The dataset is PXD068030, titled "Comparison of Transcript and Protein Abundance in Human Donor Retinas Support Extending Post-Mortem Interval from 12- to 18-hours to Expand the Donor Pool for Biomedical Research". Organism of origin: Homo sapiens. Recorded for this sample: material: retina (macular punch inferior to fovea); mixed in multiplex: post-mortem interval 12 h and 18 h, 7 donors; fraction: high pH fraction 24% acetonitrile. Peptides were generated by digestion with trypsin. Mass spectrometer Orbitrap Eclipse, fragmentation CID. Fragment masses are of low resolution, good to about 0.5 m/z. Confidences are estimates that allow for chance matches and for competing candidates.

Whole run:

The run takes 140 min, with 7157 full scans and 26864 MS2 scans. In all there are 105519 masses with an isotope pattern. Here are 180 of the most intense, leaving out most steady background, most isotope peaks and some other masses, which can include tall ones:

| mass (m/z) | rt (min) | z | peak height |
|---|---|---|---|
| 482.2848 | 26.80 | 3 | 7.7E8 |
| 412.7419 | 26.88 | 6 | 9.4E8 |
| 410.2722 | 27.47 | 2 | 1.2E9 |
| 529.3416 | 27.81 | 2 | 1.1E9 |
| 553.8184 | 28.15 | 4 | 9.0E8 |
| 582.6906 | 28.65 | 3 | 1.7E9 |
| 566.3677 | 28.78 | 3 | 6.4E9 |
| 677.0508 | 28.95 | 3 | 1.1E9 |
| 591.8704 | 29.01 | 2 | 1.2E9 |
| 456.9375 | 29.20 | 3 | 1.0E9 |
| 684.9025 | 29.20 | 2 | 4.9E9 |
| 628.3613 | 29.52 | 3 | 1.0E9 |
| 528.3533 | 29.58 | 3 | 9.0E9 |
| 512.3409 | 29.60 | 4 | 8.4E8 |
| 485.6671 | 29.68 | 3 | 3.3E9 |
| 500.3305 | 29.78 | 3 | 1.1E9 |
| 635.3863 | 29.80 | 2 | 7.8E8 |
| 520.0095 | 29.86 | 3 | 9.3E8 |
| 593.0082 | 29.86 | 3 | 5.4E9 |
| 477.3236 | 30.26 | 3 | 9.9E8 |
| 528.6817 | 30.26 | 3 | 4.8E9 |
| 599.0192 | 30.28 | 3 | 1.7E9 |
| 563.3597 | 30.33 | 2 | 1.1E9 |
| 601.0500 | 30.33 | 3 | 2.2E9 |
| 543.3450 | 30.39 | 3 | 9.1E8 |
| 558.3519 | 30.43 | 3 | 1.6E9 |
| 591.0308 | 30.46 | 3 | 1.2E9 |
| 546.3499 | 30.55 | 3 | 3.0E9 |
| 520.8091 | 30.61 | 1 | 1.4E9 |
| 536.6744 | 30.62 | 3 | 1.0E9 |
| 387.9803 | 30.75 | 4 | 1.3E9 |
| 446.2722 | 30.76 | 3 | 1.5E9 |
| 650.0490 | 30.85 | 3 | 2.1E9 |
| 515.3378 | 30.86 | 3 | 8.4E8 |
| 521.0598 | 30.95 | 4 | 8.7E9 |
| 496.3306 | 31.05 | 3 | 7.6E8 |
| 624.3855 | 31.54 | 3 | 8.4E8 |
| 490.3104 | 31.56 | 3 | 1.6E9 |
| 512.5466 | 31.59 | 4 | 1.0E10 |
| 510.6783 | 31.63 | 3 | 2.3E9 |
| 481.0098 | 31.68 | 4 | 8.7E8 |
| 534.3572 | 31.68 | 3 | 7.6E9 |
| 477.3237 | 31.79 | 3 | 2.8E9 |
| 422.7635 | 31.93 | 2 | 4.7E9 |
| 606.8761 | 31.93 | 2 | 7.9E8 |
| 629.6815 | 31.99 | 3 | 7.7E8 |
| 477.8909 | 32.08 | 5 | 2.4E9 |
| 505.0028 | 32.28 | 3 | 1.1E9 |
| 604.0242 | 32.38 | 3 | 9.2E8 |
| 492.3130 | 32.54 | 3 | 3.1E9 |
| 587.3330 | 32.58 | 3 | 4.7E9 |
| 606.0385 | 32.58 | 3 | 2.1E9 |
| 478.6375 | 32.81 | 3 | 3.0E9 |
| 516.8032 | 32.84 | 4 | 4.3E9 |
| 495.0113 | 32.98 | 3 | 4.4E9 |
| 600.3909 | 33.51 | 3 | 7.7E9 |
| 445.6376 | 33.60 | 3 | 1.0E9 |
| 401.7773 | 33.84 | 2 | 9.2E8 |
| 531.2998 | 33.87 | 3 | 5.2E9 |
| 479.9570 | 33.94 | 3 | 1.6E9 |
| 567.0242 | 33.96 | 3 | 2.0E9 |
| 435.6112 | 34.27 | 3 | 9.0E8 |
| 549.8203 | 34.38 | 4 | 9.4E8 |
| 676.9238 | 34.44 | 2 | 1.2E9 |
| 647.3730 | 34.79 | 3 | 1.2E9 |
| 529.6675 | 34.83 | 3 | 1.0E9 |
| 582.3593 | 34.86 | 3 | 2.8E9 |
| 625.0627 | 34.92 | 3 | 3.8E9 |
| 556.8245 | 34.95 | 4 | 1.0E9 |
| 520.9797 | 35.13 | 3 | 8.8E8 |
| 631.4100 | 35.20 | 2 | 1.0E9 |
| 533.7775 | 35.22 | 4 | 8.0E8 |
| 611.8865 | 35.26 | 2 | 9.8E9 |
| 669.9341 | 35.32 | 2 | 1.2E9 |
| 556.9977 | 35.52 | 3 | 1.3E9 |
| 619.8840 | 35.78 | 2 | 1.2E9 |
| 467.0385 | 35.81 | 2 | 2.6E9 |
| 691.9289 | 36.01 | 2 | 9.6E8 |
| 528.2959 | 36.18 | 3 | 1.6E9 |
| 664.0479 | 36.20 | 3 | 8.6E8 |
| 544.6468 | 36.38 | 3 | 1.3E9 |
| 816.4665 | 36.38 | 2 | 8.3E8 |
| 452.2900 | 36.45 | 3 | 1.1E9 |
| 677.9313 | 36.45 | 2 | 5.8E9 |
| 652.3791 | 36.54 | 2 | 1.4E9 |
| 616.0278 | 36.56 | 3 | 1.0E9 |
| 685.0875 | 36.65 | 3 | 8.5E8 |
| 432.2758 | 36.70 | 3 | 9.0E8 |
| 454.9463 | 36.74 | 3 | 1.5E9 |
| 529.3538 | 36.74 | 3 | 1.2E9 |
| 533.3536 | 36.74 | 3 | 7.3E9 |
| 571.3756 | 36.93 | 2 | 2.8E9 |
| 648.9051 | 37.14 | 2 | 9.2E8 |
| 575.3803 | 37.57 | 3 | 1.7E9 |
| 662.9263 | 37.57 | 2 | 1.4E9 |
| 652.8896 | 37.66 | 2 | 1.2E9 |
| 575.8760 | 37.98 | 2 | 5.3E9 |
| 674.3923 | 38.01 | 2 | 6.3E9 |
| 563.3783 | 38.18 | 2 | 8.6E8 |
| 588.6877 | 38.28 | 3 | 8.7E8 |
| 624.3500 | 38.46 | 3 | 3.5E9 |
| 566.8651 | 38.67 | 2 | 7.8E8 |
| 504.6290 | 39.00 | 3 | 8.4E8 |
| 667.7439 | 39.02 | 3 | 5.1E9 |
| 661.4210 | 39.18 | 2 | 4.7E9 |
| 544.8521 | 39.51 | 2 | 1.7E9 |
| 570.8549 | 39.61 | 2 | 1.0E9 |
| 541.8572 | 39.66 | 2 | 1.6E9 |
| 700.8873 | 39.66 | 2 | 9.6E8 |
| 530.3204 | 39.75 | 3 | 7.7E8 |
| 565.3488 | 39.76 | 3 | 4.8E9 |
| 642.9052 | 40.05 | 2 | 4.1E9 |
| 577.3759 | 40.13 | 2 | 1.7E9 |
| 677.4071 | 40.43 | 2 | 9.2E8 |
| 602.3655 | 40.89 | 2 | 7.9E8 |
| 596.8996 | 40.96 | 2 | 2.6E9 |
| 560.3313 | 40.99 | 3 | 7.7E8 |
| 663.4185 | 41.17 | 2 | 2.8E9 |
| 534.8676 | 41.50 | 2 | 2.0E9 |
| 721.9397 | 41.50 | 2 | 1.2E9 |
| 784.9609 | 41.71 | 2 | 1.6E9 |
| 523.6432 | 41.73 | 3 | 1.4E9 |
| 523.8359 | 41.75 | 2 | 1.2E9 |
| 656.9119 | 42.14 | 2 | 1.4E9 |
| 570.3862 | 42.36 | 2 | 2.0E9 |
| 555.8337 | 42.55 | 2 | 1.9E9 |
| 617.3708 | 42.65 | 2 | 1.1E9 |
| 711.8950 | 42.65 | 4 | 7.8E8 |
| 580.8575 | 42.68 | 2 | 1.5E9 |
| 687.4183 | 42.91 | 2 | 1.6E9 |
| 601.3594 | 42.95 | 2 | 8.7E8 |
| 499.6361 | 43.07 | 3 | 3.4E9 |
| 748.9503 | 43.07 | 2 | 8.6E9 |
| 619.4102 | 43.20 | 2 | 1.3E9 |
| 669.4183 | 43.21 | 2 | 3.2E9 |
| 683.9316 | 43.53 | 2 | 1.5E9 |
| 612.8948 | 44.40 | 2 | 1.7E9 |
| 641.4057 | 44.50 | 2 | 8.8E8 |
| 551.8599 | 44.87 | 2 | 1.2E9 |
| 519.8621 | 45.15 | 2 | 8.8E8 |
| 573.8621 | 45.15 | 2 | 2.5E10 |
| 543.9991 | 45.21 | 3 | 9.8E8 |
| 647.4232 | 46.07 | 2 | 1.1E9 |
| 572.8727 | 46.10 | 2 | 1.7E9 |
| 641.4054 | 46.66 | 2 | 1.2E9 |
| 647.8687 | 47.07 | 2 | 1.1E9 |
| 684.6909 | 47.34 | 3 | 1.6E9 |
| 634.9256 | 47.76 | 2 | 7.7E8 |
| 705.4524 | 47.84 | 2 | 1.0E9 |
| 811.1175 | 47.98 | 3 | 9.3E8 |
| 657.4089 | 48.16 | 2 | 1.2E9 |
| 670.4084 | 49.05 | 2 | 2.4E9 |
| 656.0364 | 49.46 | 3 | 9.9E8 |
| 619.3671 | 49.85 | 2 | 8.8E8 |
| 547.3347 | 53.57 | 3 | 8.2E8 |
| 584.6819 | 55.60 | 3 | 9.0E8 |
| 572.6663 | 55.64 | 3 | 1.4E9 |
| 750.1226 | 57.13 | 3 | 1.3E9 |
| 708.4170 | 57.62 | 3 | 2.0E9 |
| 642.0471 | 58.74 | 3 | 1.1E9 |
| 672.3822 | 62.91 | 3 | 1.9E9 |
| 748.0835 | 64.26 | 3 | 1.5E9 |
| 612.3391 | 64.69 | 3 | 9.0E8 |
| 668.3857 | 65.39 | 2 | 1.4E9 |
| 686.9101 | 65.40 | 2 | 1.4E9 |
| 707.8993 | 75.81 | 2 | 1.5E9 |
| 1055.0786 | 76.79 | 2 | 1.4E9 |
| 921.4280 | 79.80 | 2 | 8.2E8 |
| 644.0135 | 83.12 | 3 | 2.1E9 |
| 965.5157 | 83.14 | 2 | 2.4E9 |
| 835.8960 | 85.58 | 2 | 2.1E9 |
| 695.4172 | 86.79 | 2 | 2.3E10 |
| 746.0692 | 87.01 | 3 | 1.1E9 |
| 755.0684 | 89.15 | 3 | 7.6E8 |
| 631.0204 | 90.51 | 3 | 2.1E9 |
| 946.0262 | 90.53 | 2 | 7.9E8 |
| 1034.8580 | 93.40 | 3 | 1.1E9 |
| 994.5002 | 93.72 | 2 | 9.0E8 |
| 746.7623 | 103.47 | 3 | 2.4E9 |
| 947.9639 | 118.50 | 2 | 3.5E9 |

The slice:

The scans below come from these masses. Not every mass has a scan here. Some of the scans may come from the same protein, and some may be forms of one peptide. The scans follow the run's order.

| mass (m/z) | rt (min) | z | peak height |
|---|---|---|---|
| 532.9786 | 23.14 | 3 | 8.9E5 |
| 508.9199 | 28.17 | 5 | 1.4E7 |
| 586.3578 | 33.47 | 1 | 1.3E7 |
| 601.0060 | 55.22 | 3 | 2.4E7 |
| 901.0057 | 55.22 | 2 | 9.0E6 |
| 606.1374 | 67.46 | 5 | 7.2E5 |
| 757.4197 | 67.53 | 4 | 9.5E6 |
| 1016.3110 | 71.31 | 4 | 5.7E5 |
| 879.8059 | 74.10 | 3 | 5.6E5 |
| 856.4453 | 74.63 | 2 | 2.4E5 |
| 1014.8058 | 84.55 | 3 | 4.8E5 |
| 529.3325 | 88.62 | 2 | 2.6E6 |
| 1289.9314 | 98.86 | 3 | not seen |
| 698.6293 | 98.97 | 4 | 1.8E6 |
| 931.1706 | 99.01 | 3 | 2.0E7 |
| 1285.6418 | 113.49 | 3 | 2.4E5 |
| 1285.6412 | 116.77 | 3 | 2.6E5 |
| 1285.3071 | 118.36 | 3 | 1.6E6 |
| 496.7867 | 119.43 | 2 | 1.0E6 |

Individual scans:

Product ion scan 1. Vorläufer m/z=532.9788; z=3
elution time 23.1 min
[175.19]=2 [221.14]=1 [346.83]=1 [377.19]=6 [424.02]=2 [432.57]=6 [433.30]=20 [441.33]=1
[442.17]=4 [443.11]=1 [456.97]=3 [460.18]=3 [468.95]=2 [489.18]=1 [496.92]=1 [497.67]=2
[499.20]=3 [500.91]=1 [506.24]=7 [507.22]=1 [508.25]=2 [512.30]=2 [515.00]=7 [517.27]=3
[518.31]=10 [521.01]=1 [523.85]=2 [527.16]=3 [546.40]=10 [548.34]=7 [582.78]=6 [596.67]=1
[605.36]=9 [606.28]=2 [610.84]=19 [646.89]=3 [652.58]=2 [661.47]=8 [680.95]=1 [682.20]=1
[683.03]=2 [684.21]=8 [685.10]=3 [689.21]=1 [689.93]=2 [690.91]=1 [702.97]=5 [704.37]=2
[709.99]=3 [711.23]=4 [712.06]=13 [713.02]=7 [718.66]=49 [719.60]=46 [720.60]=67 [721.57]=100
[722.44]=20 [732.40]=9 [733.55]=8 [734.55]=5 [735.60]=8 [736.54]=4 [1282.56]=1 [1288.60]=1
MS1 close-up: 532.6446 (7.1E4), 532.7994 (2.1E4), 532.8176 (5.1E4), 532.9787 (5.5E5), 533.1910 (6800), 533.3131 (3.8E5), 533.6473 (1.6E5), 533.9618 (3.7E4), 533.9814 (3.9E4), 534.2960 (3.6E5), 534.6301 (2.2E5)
Peak labels: 433.30 is y3 +EER; 468.95 is y5++ +AK(tmtpro); 661.47 is b3 +(tmtpro)-NLE; 732.40 is b4 +A; 712.06 is b7++ +K(tmtpro)EE; 702.97 is b7-H2O++; 527.16 is precursor-H2O+++
Ranked matches:
* (tmtpro)-NLEAK(tmtpro)EER [very likely, 90%]

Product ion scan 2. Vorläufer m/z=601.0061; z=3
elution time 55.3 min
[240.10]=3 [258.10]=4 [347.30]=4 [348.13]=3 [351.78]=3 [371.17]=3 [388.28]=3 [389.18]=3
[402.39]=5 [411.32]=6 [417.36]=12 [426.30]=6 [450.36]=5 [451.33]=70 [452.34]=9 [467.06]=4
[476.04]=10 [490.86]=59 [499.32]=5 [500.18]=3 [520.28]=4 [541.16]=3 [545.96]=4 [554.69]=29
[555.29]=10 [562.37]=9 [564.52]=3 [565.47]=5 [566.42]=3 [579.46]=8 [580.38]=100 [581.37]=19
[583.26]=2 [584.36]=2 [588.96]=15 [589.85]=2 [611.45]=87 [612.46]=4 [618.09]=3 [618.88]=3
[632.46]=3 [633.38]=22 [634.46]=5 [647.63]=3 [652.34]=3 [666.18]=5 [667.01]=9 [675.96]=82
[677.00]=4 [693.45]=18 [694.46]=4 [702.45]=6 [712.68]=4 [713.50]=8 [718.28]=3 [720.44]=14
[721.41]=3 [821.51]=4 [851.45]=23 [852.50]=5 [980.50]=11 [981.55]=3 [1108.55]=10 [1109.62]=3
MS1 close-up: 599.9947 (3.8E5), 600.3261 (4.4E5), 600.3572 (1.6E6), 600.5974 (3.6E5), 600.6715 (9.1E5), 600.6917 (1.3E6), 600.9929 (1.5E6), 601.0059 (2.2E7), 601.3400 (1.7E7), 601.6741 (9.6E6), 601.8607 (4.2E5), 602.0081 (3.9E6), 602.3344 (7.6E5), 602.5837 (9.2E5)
Peak labels: 451.33 is y1 +K(tmtpro); 580.38 is y2 +E; 693.45 is y3 +L; 821.51 is y4 +Q; 476.04 is y5++ +E; 520.28 is b2 +(tmtpro)-SQ; 633.38 is b3 +I; 720.44 is b4 +S; 851.45 is b5 +M; 426.30 is b5++; 980.50 is b6 +E; 490.86 is b6++; 1108.55 is b7 +Q; 554.69 is b7++; 611.45 is b8++ +L; 675.96 is b9++ +E; 562.37 is y2-H2O; 702.45 is b4-H2O; 417.36 is b5-H2O++; 667.01 is b9-H2O++; 452.34 is y1 M+1; 581.37 is y2 M+1; 634.46 is b3 M+1; 694.46 is y3 M+1; 721.41 is b4 M+1; 852.50 is b5 M+1; 981.55 is b6 M+1; 1109.62 is b7 M+1
Ranked matches:
* (tmtpro)-SQISMEQLEK(tmtpro) [near certain, 99%]

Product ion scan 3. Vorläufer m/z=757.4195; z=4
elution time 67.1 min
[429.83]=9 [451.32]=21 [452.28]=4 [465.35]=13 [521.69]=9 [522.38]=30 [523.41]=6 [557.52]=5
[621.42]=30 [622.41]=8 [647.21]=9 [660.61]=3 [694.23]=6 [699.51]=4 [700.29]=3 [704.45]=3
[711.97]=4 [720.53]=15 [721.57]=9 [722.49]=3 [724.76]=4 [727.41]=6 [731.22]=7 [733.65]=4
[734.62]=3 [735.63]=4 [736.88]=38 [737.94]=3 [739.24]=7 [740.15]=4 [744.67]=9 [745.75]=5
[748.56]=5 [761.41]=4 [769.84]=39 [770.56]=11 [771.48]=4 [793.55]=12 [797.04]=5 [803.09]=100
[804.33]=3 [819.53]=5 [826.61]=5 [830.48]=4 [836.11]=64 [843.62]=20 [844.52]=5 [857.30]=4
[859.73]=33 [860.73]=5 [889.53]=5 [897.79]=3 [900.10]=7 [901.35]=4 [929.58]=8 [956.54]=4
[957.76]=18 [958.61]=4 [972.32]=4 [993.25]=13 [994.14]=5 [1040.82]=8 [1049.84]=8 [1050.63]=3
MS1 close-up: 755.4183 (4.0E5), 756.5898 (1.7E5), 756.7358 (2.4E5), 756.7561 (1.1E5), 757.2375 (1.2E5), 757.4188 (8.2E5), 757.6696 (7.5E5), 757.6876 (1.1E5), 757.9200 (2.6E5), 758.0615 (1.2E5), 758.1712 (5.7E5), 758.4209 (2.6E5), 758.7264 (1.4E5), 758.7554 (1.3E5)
Peak labels: 451.32 is y1 +K(tmtpro); 522.38 is y2 +A; 621.42 is y3 +V; 720.53 is y4 +V; 819.53 is y5 +V; 843.62 is y12++; 900.10 is y13++ +I; 957.76 is y14++ +D; 993.25 is y15++ +A; 1049.84 is y16++ +L; 761.41 is b4; 429.83 is b5++ +P; 736.88 is b17+++; 769.84 is b18+++ +V; 836.11 is b20+++ +VV; 859.73 is b21+++ +A; 465.35 is b6++ or y6-H2O++; 647.21 is y9++ or b3; 803.09 is b19+++ or b12++; 929.58 is b6 or y6-H2O; 452.28 is y1 M+1; 523.41 is y2 M+1; 622.41 is y3 M+1; 721.57 is y4 M+1
Ranked matches:
* (tmtpro)-NIDNPALADIYTEHAHQVVVAK(tmtpro) [near certain, 99%]

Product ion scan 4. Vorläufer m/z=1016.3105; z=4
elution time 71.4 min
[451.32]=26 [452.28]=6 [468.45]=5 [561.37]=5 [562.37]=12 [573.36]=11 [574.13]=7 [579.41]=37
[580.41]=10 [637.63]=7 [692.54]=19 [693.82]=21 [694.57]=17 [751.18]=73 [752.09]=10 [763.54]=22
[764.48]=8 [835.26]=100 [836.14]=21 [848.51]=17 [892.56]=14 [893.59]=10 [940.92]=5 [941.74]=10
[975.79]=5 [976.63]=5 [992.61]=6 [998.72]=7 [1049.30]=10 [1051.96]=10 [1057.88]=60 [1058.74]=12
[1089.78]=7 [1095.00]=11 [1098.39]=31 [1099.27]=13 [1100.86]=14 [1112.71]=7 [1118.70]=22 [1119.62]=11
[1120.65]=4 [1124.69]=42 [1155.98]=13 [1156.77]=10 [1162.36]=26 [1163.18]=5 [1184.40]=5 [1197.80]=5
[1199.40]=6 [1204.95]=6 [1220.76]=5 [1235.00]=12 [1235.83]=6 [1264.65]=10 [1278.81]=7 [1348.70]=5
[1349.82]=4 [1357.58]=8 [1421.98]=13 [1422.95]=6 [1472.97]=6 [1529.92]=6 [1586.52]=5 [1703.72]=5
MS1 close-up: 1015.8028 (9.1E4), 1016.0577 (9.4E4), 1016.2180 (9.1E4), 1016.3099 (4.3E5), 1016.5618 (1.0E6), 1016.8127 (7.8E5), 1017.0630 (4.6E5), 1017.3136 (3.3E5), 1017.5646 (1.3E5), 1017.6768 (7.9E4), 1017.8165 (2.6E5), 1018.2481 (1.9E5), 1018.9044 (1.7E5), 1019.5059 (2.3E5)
Peak labels: 451.32 is y1 +K(tmtpro); 579.41 is y2 +Q; 692.54 is y3 +L; 763.54 is y4 +A; 892.56 is y5 +E; 1220.76 is y8 +TNL; 848.51 is y13++; 1197.80 is y21++; 468.45 is b3++ +(tmtpro)-K(tmtpro)PT; 573.36 is b5++ +PI; 637.63 is b6++ +Q; 693.82 is b7++ +L; 751.18 is b8++ +N; 835.26 is b10++ +PA; 1098.39 is b16++; 1155.98 is b17++ +N(deam); 1184.40 is b18++ +G; 1235.00 is b19++ +T; 1357.58 is b22++ +SSA; 1421.98 is b23++ +E; 561.37 is y2-H2O; 562.37 is y2-NH3; 1472.97 is a8; 452.28 is y1 M+1; 580.41 is y2 M+1; 764.48 is y4 M+1; 893.59 is y5 M+1
Ranked matches:
* (tmtpro)-K(tmtpro)PTPIQLNPAPDGSAVN(deam)GTSSAETNLEALQK(tmtpro) [toss-up, 55%]
* (tmtpro)-K(tmtpro)PTPIQLN(deam)PAPDGSAVNGTSSAETNLEALQK(tmtpro) [long shot, 15%]
* other [long shot, 30%]
The doubt is over which residue is modified.

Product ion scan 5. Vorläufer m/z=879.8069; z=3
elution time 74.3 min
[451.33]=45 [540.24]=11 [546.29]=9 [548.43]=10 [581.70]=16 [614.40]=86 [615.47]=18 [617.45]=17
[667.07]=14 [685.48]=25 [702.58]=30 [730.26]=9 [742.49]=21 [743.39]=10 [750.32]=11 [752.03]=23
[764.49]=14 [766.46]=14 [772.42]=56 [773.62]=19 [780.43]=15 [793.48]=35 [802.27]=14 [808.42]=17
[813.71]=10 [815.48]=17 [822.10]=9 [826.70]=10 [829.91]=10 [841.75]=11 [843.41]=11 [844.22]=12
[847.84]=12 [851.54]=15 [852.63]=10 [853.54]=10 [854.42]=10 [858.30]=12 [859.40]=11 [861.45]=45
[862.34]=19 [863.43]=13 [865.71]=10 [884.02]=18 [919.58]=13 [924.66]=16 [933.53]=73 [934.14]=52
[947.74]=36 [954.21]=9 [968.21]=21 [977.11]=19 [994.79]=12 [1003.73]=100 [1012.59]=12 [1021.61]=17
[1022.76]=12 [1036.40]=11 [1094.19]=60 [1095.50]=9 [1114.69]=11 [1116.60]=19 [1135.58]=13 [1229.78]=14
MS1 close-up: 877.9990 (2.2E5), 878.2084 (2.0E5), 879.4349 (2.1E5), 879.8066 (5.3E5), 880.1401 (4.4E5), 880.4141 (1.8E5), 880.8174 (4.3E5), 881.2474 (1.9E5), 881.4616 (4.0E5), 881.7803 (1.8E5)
Peak labels: 451.33 is y1 +K(tmtpro); 614.40 is y2 +Y; 685.48 is y3 +A; 772.42 is y4 +S; 1116.60 is b8; 1229.78 is b9 +L; 884.02 is b14++; 933.53 is b15++ +V; 977.11 is b16++ +S; 1012.59 is b17++ +A; 1094.19 is b18++ +Y; 742.49 is b5-H2O; 793.48 is b13-H2O++; 924.66 is b15-H2O++; 546.29 is b3 or y7++; 1003.73 is b17-H2O++ or b7; 743.39 is b5-H2O M+1
Ranked matches:
* (tmtpro)-GIAGR(cit)QDILDDSGYVSAYK(tmtpro) [near certain, 98%]

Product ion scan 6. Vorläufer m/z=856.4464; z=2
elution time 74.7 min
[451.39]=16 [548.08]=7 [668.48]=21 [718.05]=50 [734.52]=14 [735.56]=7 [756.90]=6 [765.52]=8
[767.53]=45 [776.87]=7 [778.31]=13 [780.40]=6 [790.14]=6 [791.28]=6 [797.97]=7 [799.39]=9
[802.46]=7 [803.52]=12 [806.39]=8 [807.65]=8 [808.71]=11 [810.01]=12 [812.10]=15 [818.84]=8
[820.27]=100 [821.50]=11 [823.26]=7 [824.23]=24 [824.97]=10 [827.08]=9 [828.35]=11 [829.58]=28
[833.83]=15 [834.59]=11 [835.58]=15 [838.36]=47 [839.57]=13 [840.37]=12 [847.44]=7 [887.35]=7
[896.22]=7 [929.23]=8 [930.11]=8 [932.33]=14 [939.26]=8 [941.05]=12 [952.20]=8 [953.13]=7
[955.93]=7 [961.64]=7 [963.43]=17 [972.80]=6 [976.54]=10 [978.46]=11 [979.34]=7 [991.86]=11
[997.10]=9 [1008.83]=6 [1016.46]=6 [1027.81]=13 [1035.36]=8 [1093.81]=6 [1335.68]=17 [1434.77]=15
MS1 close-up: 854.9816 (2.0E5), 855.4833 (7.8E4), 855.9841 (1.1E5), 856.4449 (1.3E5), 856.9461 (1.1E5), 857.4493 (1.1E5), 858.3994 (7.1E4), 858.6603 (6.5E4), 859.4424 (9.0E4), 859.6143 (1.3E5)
Peak labels: 767.53 is y7; 824.23 is y8 +G; 978.46 is y10 +GP; 734.52 is b4; 1335.68 is b11; 1434.77 is b12 +V; 806.39 is y8-H2O; 847.44 is precursor-H2O++; 735.56 is b4 M+1; 979.34 is y10 M+1
Ranked matches:
* (tmtpro)-C(cam)VAVGPGGYAVVVC(cam) [likely, 80%]
* other [long shot, 20%]

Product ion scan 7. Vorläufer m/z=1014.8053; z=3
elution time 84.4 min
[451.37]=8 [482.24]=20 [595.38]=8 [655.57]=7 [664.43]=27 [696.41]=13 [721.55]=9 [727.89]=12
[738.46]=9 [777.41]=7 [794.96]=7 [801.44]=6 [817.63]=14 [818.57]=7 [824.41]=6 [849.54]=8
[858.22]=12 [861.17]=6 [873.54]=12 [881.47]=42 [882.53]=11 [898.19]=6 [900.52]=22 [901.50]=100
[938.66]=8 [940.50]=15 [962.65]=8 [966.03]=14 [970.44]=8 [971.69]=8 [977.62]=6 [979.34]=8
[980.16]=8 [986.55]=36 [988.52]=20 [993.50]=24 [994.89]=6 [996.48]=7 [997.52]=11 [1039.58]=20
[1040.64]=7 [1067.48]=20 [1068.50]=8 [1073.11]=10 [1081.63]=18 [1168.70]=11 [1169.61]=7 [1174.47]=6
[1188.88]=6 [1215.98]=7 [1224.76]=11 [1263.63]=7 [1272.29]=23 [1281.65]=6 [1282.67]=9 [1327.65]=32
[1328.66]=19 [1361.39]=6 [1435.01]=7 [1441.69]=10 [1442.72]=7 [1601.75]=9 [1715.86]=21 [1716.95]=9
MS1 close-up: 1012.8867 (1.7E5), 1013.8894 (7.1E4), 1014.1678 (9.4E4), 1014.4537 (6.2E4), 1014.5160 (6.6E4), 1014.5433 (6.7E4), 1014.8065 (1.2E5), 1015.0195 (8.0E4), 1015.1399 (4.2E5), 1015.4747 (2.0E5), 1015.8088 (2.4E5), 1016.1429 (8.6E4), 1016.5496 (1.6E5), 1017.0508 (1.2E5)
Peak labels: 482.24 is y3 +C(cam)FR; 595.38 is y4 +L; 696.41 is y5 +T; 824.41 is y6 +Q; 881.47 is y7 +G; 1067.48 is y8 +W; 1327.65 is y10 +PY; 664.43 is y10++; 1441.69 is y11 +N; 721.55 is y11++; 794.96 is y12++ +F; 777.41 is b4; 940.50 is b5 +Y; 1039.58 is b6 +V; 1168.70 is b7 +E; 1282.67 is b8 +N; 727.89 is b10++ +N(deam)G; 1601.75 is b11 +F; 801.44 is b11++; 1715.86 is b12 +N; 988.52 is b14++ +PY; 1081.63 is b15++ +W; 1224.76 is b18++ +GQT; 1361.39 is b20++ +LC(cam); 993.50 is y16-H2O++; 849.54 is b12-H2O++; 898.19 is b13-H2O++; 1272.29 is b19-H2O++; 882.53 is y7 M+1; 1040.64 is b6 M+1; 1068.50 is y8 M+1; 1169.61 is b7 M+1; 1328.66 is y10 M+1; 1442.72 is y11 M+1; 1716.95 is b12 M+1
Ranked matches:
* (tmtpro)-QETNYVENN(deam)GFNPYWGQTLC(cam)FR [very likely, 90%]

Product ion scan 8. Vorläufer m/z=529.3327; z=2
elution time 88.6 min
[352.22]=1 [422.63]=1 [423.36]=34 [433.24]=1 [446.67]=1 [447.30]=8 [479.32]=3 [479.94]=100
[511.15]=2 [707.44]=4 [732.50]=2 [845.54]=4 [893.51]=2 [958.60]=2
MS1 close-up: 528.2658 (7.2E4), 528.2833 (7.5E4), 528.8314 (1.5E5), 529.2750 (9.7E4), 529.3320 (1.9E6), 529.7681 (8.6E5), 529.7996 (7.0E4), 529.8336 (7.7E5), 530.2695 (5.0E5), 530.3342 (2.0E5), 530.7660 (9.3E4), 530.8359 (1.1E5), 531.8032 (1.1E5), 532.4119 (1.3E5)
Peak labels: 845.54 is y5; 479.94 is y6++ +L; 423.36 is b4 or y5++
Ranked matches:
* (ac)-GLPLPSK(tmtpro) [very likely, 85%]
* other [long shot, 15%]

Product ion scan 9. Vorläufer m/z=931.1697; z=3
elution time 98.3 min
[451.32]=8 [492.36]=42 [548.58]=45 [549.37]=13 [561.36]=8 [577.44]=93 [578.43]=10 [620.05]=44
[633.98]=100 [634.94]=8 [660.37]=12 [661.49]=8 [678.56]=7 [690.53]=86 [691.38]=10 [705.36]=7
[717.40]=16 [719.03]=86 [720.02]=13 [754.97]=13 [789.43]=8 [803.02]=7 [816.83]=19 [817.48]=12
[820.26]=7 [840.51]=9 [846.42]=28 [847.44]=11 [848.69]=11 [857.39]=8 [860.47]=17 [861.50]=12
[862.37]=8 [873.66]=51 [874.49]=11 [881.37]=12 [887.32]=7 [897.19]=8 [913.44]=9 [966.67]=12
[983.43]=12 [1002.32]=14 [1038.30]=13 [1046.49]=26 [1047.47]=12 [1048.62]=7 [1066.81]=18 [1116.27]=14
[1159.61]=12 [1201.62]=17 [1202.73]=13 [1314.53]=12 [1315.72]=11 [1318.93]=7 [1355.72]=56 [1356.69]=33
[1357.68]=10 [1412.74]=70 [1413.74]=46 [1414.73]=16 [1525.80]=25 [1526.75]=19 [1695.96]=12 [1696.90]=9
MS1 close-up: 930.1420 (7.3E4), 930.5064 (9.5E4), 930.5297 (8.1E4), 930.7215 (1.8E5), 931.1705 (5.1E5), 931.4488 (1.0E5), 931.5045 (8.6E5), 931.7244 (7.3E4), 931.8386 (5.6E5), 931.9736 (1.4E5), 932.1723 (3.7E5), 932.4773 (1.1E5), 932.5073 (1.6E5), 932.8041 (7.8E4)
Peak labels: 561.36 is y5; 660.37 is y6 +V; 789.43 is y7 +E; 860.47 is y8 +A; 1046.49 is y9 +W; 1159.61 is y10 +I; 1355.72 is y12 +PV; 678.56 is y12++; 1412.74 is y13 +G; 1525.80 is y14 +L; 820.26 is y15++ +I; 1695.96 is y16 +G; 848.69 is y16++; 1038.30 is y19++ +EHL; 717.40 is b4; 846.42 is b5 +E; 983.43 is b6 +H; 492.36 is b6++; 577.44 is b8++ +LG; 633.98 is b9++ +I; 690.53 is b10++ +L; 719.03 is b11++ +G; 816.83 is b13++ +PV; 873.66 is b14++ +I; 966.67 is b15++ +W; 1002.32 is b16++ +A; 1066.81 is b17++ +E; 1116.27 is b18++ +V; 847.44 is b5 M+1; 861.50 is y8 M+1; 1047.47 is y9 M+1; 1356.69 is y12 M+1; 1413.74 is y13 M+1; 1526.75 is y14 M+1; 1696.90 is y16 M+1
Ranked matches:
* (tmtpro)-GPEEEHLGILGPVIWAEVGDTIR [near certain, 99%]

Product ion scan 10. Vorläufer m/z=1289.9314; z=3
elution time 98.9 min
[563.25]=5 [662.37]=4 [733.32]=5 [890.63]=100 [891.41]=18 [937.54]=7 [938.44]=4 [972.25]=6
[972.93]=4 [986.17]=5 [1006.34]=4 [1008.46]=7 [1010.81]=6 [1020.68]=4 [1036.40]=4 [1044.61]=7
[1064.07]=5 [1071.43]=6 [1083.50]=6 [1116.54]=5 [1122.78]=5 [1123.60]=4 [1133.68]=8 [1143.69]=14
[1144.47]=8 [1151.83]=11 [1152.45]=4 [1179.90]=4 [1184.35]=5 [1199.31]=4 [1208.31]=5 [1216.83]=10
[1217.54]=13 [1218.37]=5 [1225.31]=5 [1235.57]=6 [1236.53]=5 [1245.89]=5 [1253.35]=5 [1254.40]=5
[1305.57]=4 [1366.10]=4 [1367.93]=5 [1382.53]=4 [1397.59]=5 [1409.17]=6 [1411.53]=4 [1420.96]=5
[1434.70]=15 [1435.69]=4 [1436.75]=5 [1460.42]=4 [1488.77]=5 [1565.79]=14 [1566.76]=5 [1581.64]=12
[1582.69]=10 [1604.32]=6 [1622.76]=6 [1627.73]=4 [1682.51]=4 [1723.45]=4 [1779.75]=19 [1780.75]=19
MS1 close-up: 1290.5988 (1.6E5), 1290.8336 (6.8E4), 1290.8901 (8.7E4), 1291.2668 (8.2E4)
Peak labels: 563.25 is y5; 662.37 is y6 +V; 733.32 is y7 +A; 937.54 is y9 +GF; 1008.46 is y10 +A; 1779.75 is y17; 1143.69 is y21++; 1216.83 is y22++ +M(ox); 1133.68 is b9; 1305.57 is b11 +TA; 1434.70 is b12 +E; 1581.64 is b13 +M(ox); 1044.61 is b17++; 890.63 is y17++ or b6; 938.44 is y9 M+1; 1435.69 is b12 M+1; 1582.69 is b13 M+1; 1780.75 is y17 M+1
Ranked matches:
* (tmtpro)-AGC(cam)ALLGGETAEM(ox)PDMYPPGEYDLAGFAVGAMER at M+1 [toss-up, 40%]
* (tmtpro)-AGC(cam)ALLGGETAEMPDM(ox)YPPGEYDLAGFAVGAMER at M+1 [long shot, 35%]
* (tmtpro)-AGC(cam)ALLGGETAEMPDMYPP(ox)GEYDLAGFAVGAMER at M+1 [long shot, 10%]
* other [long shot, 15%]
The doubt is over which residue is modified.

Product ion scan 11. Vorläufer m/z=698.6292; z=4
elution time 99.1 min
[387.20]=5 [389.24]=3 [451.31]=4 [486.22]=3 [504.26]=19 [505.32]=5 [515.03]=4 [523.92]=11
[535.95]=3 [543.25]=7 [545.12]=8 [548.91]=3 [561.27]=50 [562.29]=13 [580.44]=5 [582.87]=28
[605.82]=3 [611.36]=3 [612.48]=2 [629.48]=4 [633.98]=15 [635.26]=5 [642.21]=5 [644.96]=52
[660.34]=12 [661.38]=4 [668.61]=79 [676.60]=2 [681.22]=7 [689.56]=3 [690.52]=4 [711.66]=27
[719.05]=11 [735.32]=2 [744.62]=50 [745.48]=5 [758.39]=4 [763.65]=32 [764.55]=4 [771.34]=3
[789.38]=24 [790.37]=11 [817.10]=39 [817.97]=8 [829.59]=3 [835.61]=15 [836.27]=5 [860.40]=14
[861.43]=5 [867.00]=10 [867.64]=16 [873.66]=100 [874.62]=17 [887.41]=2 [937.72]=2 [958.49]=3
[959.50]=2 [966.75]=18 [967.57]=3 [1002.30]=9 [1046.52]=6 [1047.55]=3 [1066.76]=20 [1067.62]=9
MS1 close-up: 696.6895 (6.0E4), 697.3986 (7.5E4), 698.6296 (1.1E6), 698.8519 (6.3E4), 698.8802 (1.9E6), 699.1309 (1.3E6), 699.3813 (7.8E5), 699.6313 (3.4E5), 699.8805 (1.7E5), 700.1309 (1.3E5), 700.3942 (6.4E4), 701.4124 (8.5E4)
Same neutral mass as scan 9, in a different charge state. Shared peaks include scan 9's b15++, b16++, b17++, y5, y6, y7, y8 and y9.
Peak labels: 389.24 is y3 +TIR; 504.26 is y4 +D; 561.27 is y5 +G; 660.34 is y6 +V; 789.38 is y7 +E; 860.40 is y8 +A; 1046.52 is y9 +W; 523.92 is y9++; 763.65 is y14++; 633.98 is b9++; 719.05 is b11++ +LG; 817.10 is b13++ +PV; 873.66 is b14++ +I; 966.75 is b15++ +W; 1002.30 is b16++ +A; 1066.76 is b17++ +E; 486.22 is y4-H2O; 543.25 is y5-H2O; 771.34 is y7-H2O; 505.32 is y4 M+1; 562.29 is y5 M+1; 661.38 is y6 M+1; 790.37 is y7 M+1; 861.43 is y8 M+1; 1047.55 is y9 M+1
Ranked matches:
* (tmtpro)-GPEEEHLGILGPVIWAEVGDTIR [near certain, 99%]

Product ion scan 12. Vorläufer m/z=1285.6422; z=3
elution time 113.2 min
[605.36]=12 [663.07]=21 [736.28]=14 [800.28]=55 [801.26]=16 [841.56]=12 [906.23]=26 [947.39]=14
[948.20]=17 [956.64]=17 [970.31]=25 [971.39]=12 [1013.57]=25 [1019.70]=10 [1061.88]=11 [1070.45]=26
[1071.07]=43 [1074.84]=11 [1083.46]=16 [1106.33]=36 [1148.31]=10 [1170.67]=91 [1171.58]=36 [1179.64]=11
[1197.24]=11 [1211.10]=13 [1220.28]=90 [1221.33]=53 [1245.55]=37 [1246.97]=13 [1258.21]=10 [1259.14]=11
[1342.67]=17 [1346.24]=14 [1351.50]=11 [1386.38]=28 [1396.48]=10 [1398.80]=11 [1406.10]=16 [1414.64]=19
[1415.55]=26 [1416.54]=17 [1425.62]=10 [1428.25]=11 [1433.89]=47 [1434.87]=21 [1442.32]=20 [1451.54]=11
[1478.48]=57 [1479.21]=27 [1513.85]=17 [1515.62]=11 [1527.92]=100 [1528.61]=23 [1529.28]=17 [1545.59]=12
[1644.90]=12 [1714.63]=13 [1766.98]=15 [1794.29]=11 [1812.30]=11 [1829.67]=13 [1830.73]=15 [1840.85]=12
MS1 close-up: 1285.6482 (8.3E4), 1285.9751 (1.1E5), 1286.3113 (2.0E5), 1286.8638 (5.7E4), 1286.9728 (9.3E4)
Peak labels: 800.28 is y6; 970.31 is y8 +AV; 1083.46 is y9 +L; 1415.55 is y12 +MNS; 1714.63 is y15 +AEV; 1829.67 is y16 +D; 605.36 is b5++; 663.07 is b6++ +D; 841.56 is b9++ +LED; 956.64 is b11++ +ET; 1070.45 is b13++ +ID; 1106.33 is b14++ +A; 1220.28 is b16++ +EV; 1342.67 is b18++ +MN; 1386.38 is b19++ +S; 1478.48 is b21++ +LA; 1527.92 is b22++ +V; 1766.98 is b26++; 1840.85 is b27++ +F; 1211.10 is b16-H2O++; 1433.89 is b20-H2O++; 1170.67 is b15++ or y10; 801.26 is y6 M+1; 971.39 is y8 M+1; 1416.54 is y12 M+1; 1830.73 is y16 M+1
Ranked matches:
* (tmtpro)-K(tmtpro)MDLIDLEDETIDAEVMNSLAVTM(ox)DDFR at M+1 [near certain, 99%]

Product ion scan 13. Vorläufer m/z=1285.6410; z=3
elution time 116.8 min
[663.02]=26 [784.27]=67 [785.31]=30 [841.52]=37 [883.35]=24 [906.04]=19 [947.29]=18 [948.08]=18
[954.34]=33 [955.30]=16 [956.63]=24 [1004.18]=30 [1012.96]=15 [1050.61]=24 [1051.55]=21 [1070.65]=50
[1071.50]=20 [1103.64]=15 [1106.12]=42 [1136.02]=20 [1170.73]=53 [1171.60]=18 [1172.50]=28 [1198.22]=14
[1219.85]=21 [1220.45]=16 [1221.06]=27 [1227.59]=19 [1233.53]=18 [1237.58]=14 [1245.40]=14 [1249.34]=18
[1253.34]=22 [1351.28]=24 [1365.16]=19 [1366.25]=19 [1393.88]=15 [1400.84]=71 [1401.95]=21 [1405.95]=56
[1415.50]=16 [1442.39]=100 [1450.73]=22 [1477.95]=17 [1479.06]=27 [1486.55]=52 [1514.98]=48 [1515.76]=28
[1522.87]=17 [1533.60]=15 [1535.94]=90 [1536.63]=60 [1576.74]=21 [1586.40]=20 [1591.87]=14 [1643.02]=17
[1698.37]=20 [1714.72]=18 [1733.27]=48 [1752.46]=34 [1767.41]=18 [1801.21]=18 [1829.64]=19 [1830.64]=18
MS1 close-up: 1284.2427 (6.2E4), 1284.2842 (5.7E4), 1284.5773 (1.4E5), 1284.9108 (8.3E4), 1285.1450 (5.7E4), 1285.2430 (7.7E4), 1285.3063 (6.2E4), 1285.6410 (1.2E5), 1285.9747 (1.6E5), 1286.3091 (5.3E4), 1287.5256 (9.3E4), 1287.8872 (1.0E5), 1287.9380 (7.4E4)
Peak labels: 784.27 is y6; 883.35 is y7 +V; 954.34 is y8 +A; 1415.50 is y12; 1514.98 is y13 +V; 1714.72 is y15 +AE; 1829.64 is y16 +D; 663.02 is b6++; 841.52 is b9++ +LED; 906.04 is b10++ +E; 956.63 is b11++ +T; 1012.96 is b12++ +I; 1070.65 is b13++ +D; 1106.12 is b14++ +A; 1170.73 is b15++ +E; 1220.45 is b16++ +V; 1450.73 is b20++; 1486.55 is b21++ +A; 1535.94 is b22++ +V; 1586.40 is b23++ +T; 1643.02 is b24-H2O++; 785.31 is y6 M+1; 955.30 is y8 M+1; 1830.64 is y16 M+1
Ranked matches:
* (tmtpro)-K(tmtpro)MDLIDLEDETIDAEVM(ox)NSLAVTMDDFR at M+1 [near certain, 99%]

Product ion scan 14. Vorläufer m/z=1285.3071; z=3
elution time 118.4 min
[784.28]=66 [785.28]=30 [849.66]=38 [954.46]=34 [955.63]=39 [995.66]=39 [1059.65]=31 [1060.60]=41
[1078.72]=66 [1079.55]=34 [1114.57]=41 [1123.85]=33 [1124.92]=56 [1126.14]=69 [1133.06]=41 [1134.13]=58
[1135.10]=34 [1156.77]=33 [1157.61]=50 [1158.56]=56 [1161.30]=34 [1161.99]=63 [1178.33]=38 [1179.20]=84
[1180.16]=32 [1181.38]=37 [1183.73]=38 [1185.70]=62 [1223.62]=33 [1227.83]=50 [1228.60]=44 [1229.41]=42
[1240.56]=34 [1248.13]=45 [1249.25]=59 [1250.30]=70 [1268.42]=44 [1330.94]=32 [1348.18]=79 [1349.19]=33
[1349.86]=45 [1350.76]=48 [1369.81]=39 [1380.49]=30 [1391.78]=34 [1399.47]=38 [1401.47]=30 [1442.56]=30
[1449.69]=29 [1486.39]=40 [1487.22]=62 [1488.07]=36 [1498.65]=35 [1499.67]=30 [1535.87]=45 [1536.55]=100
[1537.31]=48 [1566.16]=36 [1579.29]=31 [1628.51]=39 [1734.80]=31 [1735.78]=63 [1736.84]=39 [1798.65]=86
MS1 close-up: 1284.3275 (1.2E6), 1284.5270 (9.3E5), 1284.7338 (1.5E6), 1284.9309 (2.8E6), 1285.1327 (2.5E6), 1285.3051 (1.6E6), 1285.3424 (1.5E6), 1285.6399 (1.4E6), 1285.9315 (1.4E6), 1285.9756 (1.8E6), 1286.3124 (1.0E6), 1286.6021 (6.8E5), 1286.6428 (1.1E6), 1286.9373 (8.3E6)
Peak labels: 784.28 is y6; 954.46 is y8 +AV; 1268.42 is y11 +NSL; 1399.47 is y12 +M; 1498.65 is y13 +V; 1114.57 is b14++; 1350.76 is b18++; 1486.39 is b21++ +SLA; 1535.87 is b22++ +V; 1442.56 is b20-NH3++; 849.66 is b9++ or y15++; 1078.72 is b13++ or y19++; 785.28 is y6 M+1; 1499.67 is y13 M+1
Ranked matches:
* (tmtpro)-K(tmtpro)M(ox)DLIDLEDETIDAEVMNSLAVTMDDFR [very likely, 90%]

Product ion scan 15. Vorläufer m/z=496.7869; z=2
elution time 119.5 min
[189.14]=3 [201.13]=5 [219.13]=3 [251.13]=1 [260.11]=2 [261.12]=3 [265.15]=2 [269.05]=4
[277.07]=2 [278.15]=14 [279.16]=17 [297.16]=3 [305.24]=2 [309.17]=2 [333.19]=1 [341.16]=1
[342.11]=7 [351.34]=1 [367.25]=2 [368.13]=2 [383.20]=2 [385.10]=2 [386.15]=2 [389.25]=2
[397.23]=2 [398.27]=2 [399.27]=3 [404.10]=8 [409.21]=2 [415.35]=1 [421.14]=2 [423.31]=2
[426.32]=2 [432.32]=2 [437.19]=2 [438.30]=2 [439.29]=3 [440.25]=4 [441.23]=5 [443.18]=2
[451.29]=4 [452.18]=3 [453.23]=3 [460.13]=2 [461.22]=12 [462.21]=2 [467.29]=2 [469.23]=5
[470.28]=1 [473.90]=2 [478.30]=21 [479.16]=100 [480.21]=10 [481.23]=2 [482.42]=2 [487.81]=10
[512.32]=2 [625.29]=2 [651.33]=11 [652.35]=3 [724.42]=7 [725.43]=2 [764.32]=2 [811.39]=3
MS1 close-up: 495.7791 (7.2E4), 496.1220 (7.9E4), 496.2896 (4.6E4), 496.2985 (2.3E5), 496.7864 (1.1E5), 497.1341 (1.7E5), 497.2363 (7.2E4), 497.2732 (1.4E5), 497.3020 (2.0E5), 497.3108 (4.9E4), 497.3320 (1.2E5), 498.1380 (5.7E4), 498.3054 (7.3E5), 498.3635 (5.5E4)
Peak labels: no assignments
Ranked matches: unknown

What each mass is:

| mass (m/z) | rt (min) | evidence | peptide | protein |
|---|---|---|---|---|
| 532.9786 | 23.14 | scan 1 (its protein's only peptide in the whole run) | (tmtpro)-NLEAK(tmtpro)EER | PPL (rests on one peptide) |
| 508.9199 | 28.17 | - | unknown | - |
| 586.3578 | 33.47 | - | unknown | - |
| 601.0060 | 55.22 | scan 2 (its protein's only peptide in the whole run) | (tmtpro)-SQISMEQLEK(tmtpro) | CA14 (rests on one peptide) |
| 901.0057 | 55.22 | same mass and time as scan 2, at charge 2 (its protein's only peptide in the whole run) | (tmtpro)-SQISMEQLEK(tmtpro) | CA14 (rests on one peptide) |
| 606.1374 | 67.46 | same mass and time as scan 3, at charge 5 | (tmtpro)-NIDNPALADIYTEHAHQVVVAK(tmtpro) | WDR1 |
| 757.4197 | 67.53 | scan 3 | (tmtpro)-NIDNPALADIYTEHAHQVVVAK(tmtpro) | WDR1 |
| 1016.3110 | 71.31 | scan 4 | (tmtpro)-K(tmtpro)PTPIQLNPAPDGSAVN(deam)GTSSAETNLEALQK(tmtpro) (uncertain) | MAP2K1, if the peptide is right |
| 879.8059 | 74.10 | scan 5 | (tmtpro)-GIAGR(cit)QDILDDSGYVSAYK(tmtpro) | TPPP3 |
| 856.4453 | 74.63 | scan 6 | (tmtpro)-C(cam)VAVGPGGYAVVVC(cam) (uncertain) | WDR1, if the peptide is right |
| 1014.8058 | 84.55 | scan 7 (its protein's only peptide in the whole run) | (tmtpro)-QETNYVENN(deam)GFNPYWGQTLC(cam)FR | PLCD4 (rests on one peptide) |
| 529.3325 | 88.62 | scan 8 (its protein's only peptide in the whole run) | (ac)-GLPLPSK(tmtpro) | ZNF17 (rests on one peptide) |
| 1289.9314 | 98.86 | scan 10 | (tmtpro)-AGC(cam)ALLGGETAEM(ox)PDMYPPGEYDLAGFAVGAMER at M+1 (site uncertain) | GART |
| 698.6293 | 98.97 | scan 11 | (tmtpro)-GPEEEHLGILGPVIWAEVGDTIR | CP |
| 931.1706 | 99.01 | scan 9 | (tmtpro)-GPEEEHLGILGPVIWAEVGDTIR | CP |
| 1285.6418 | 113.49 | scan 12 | (tmtpro)-K(tmtpro)MDLIDLEDETIDAEVMNSLAVTM(ox)DDFR at M+1 | VCP |
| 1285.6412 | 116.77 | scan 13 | (tmtpro)-K(tmtpro)MDLIDLEDETIDAEVM(ox)NSLAVTMDDFR at M+1 | VCP |
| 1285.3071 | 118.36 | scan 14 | (tmtpro)-K(tmtpro)M(ox)DLIDLEDETIDAEVMNSLAVTMDDFR | VCP |
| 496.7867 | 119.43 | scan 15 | unknown | - |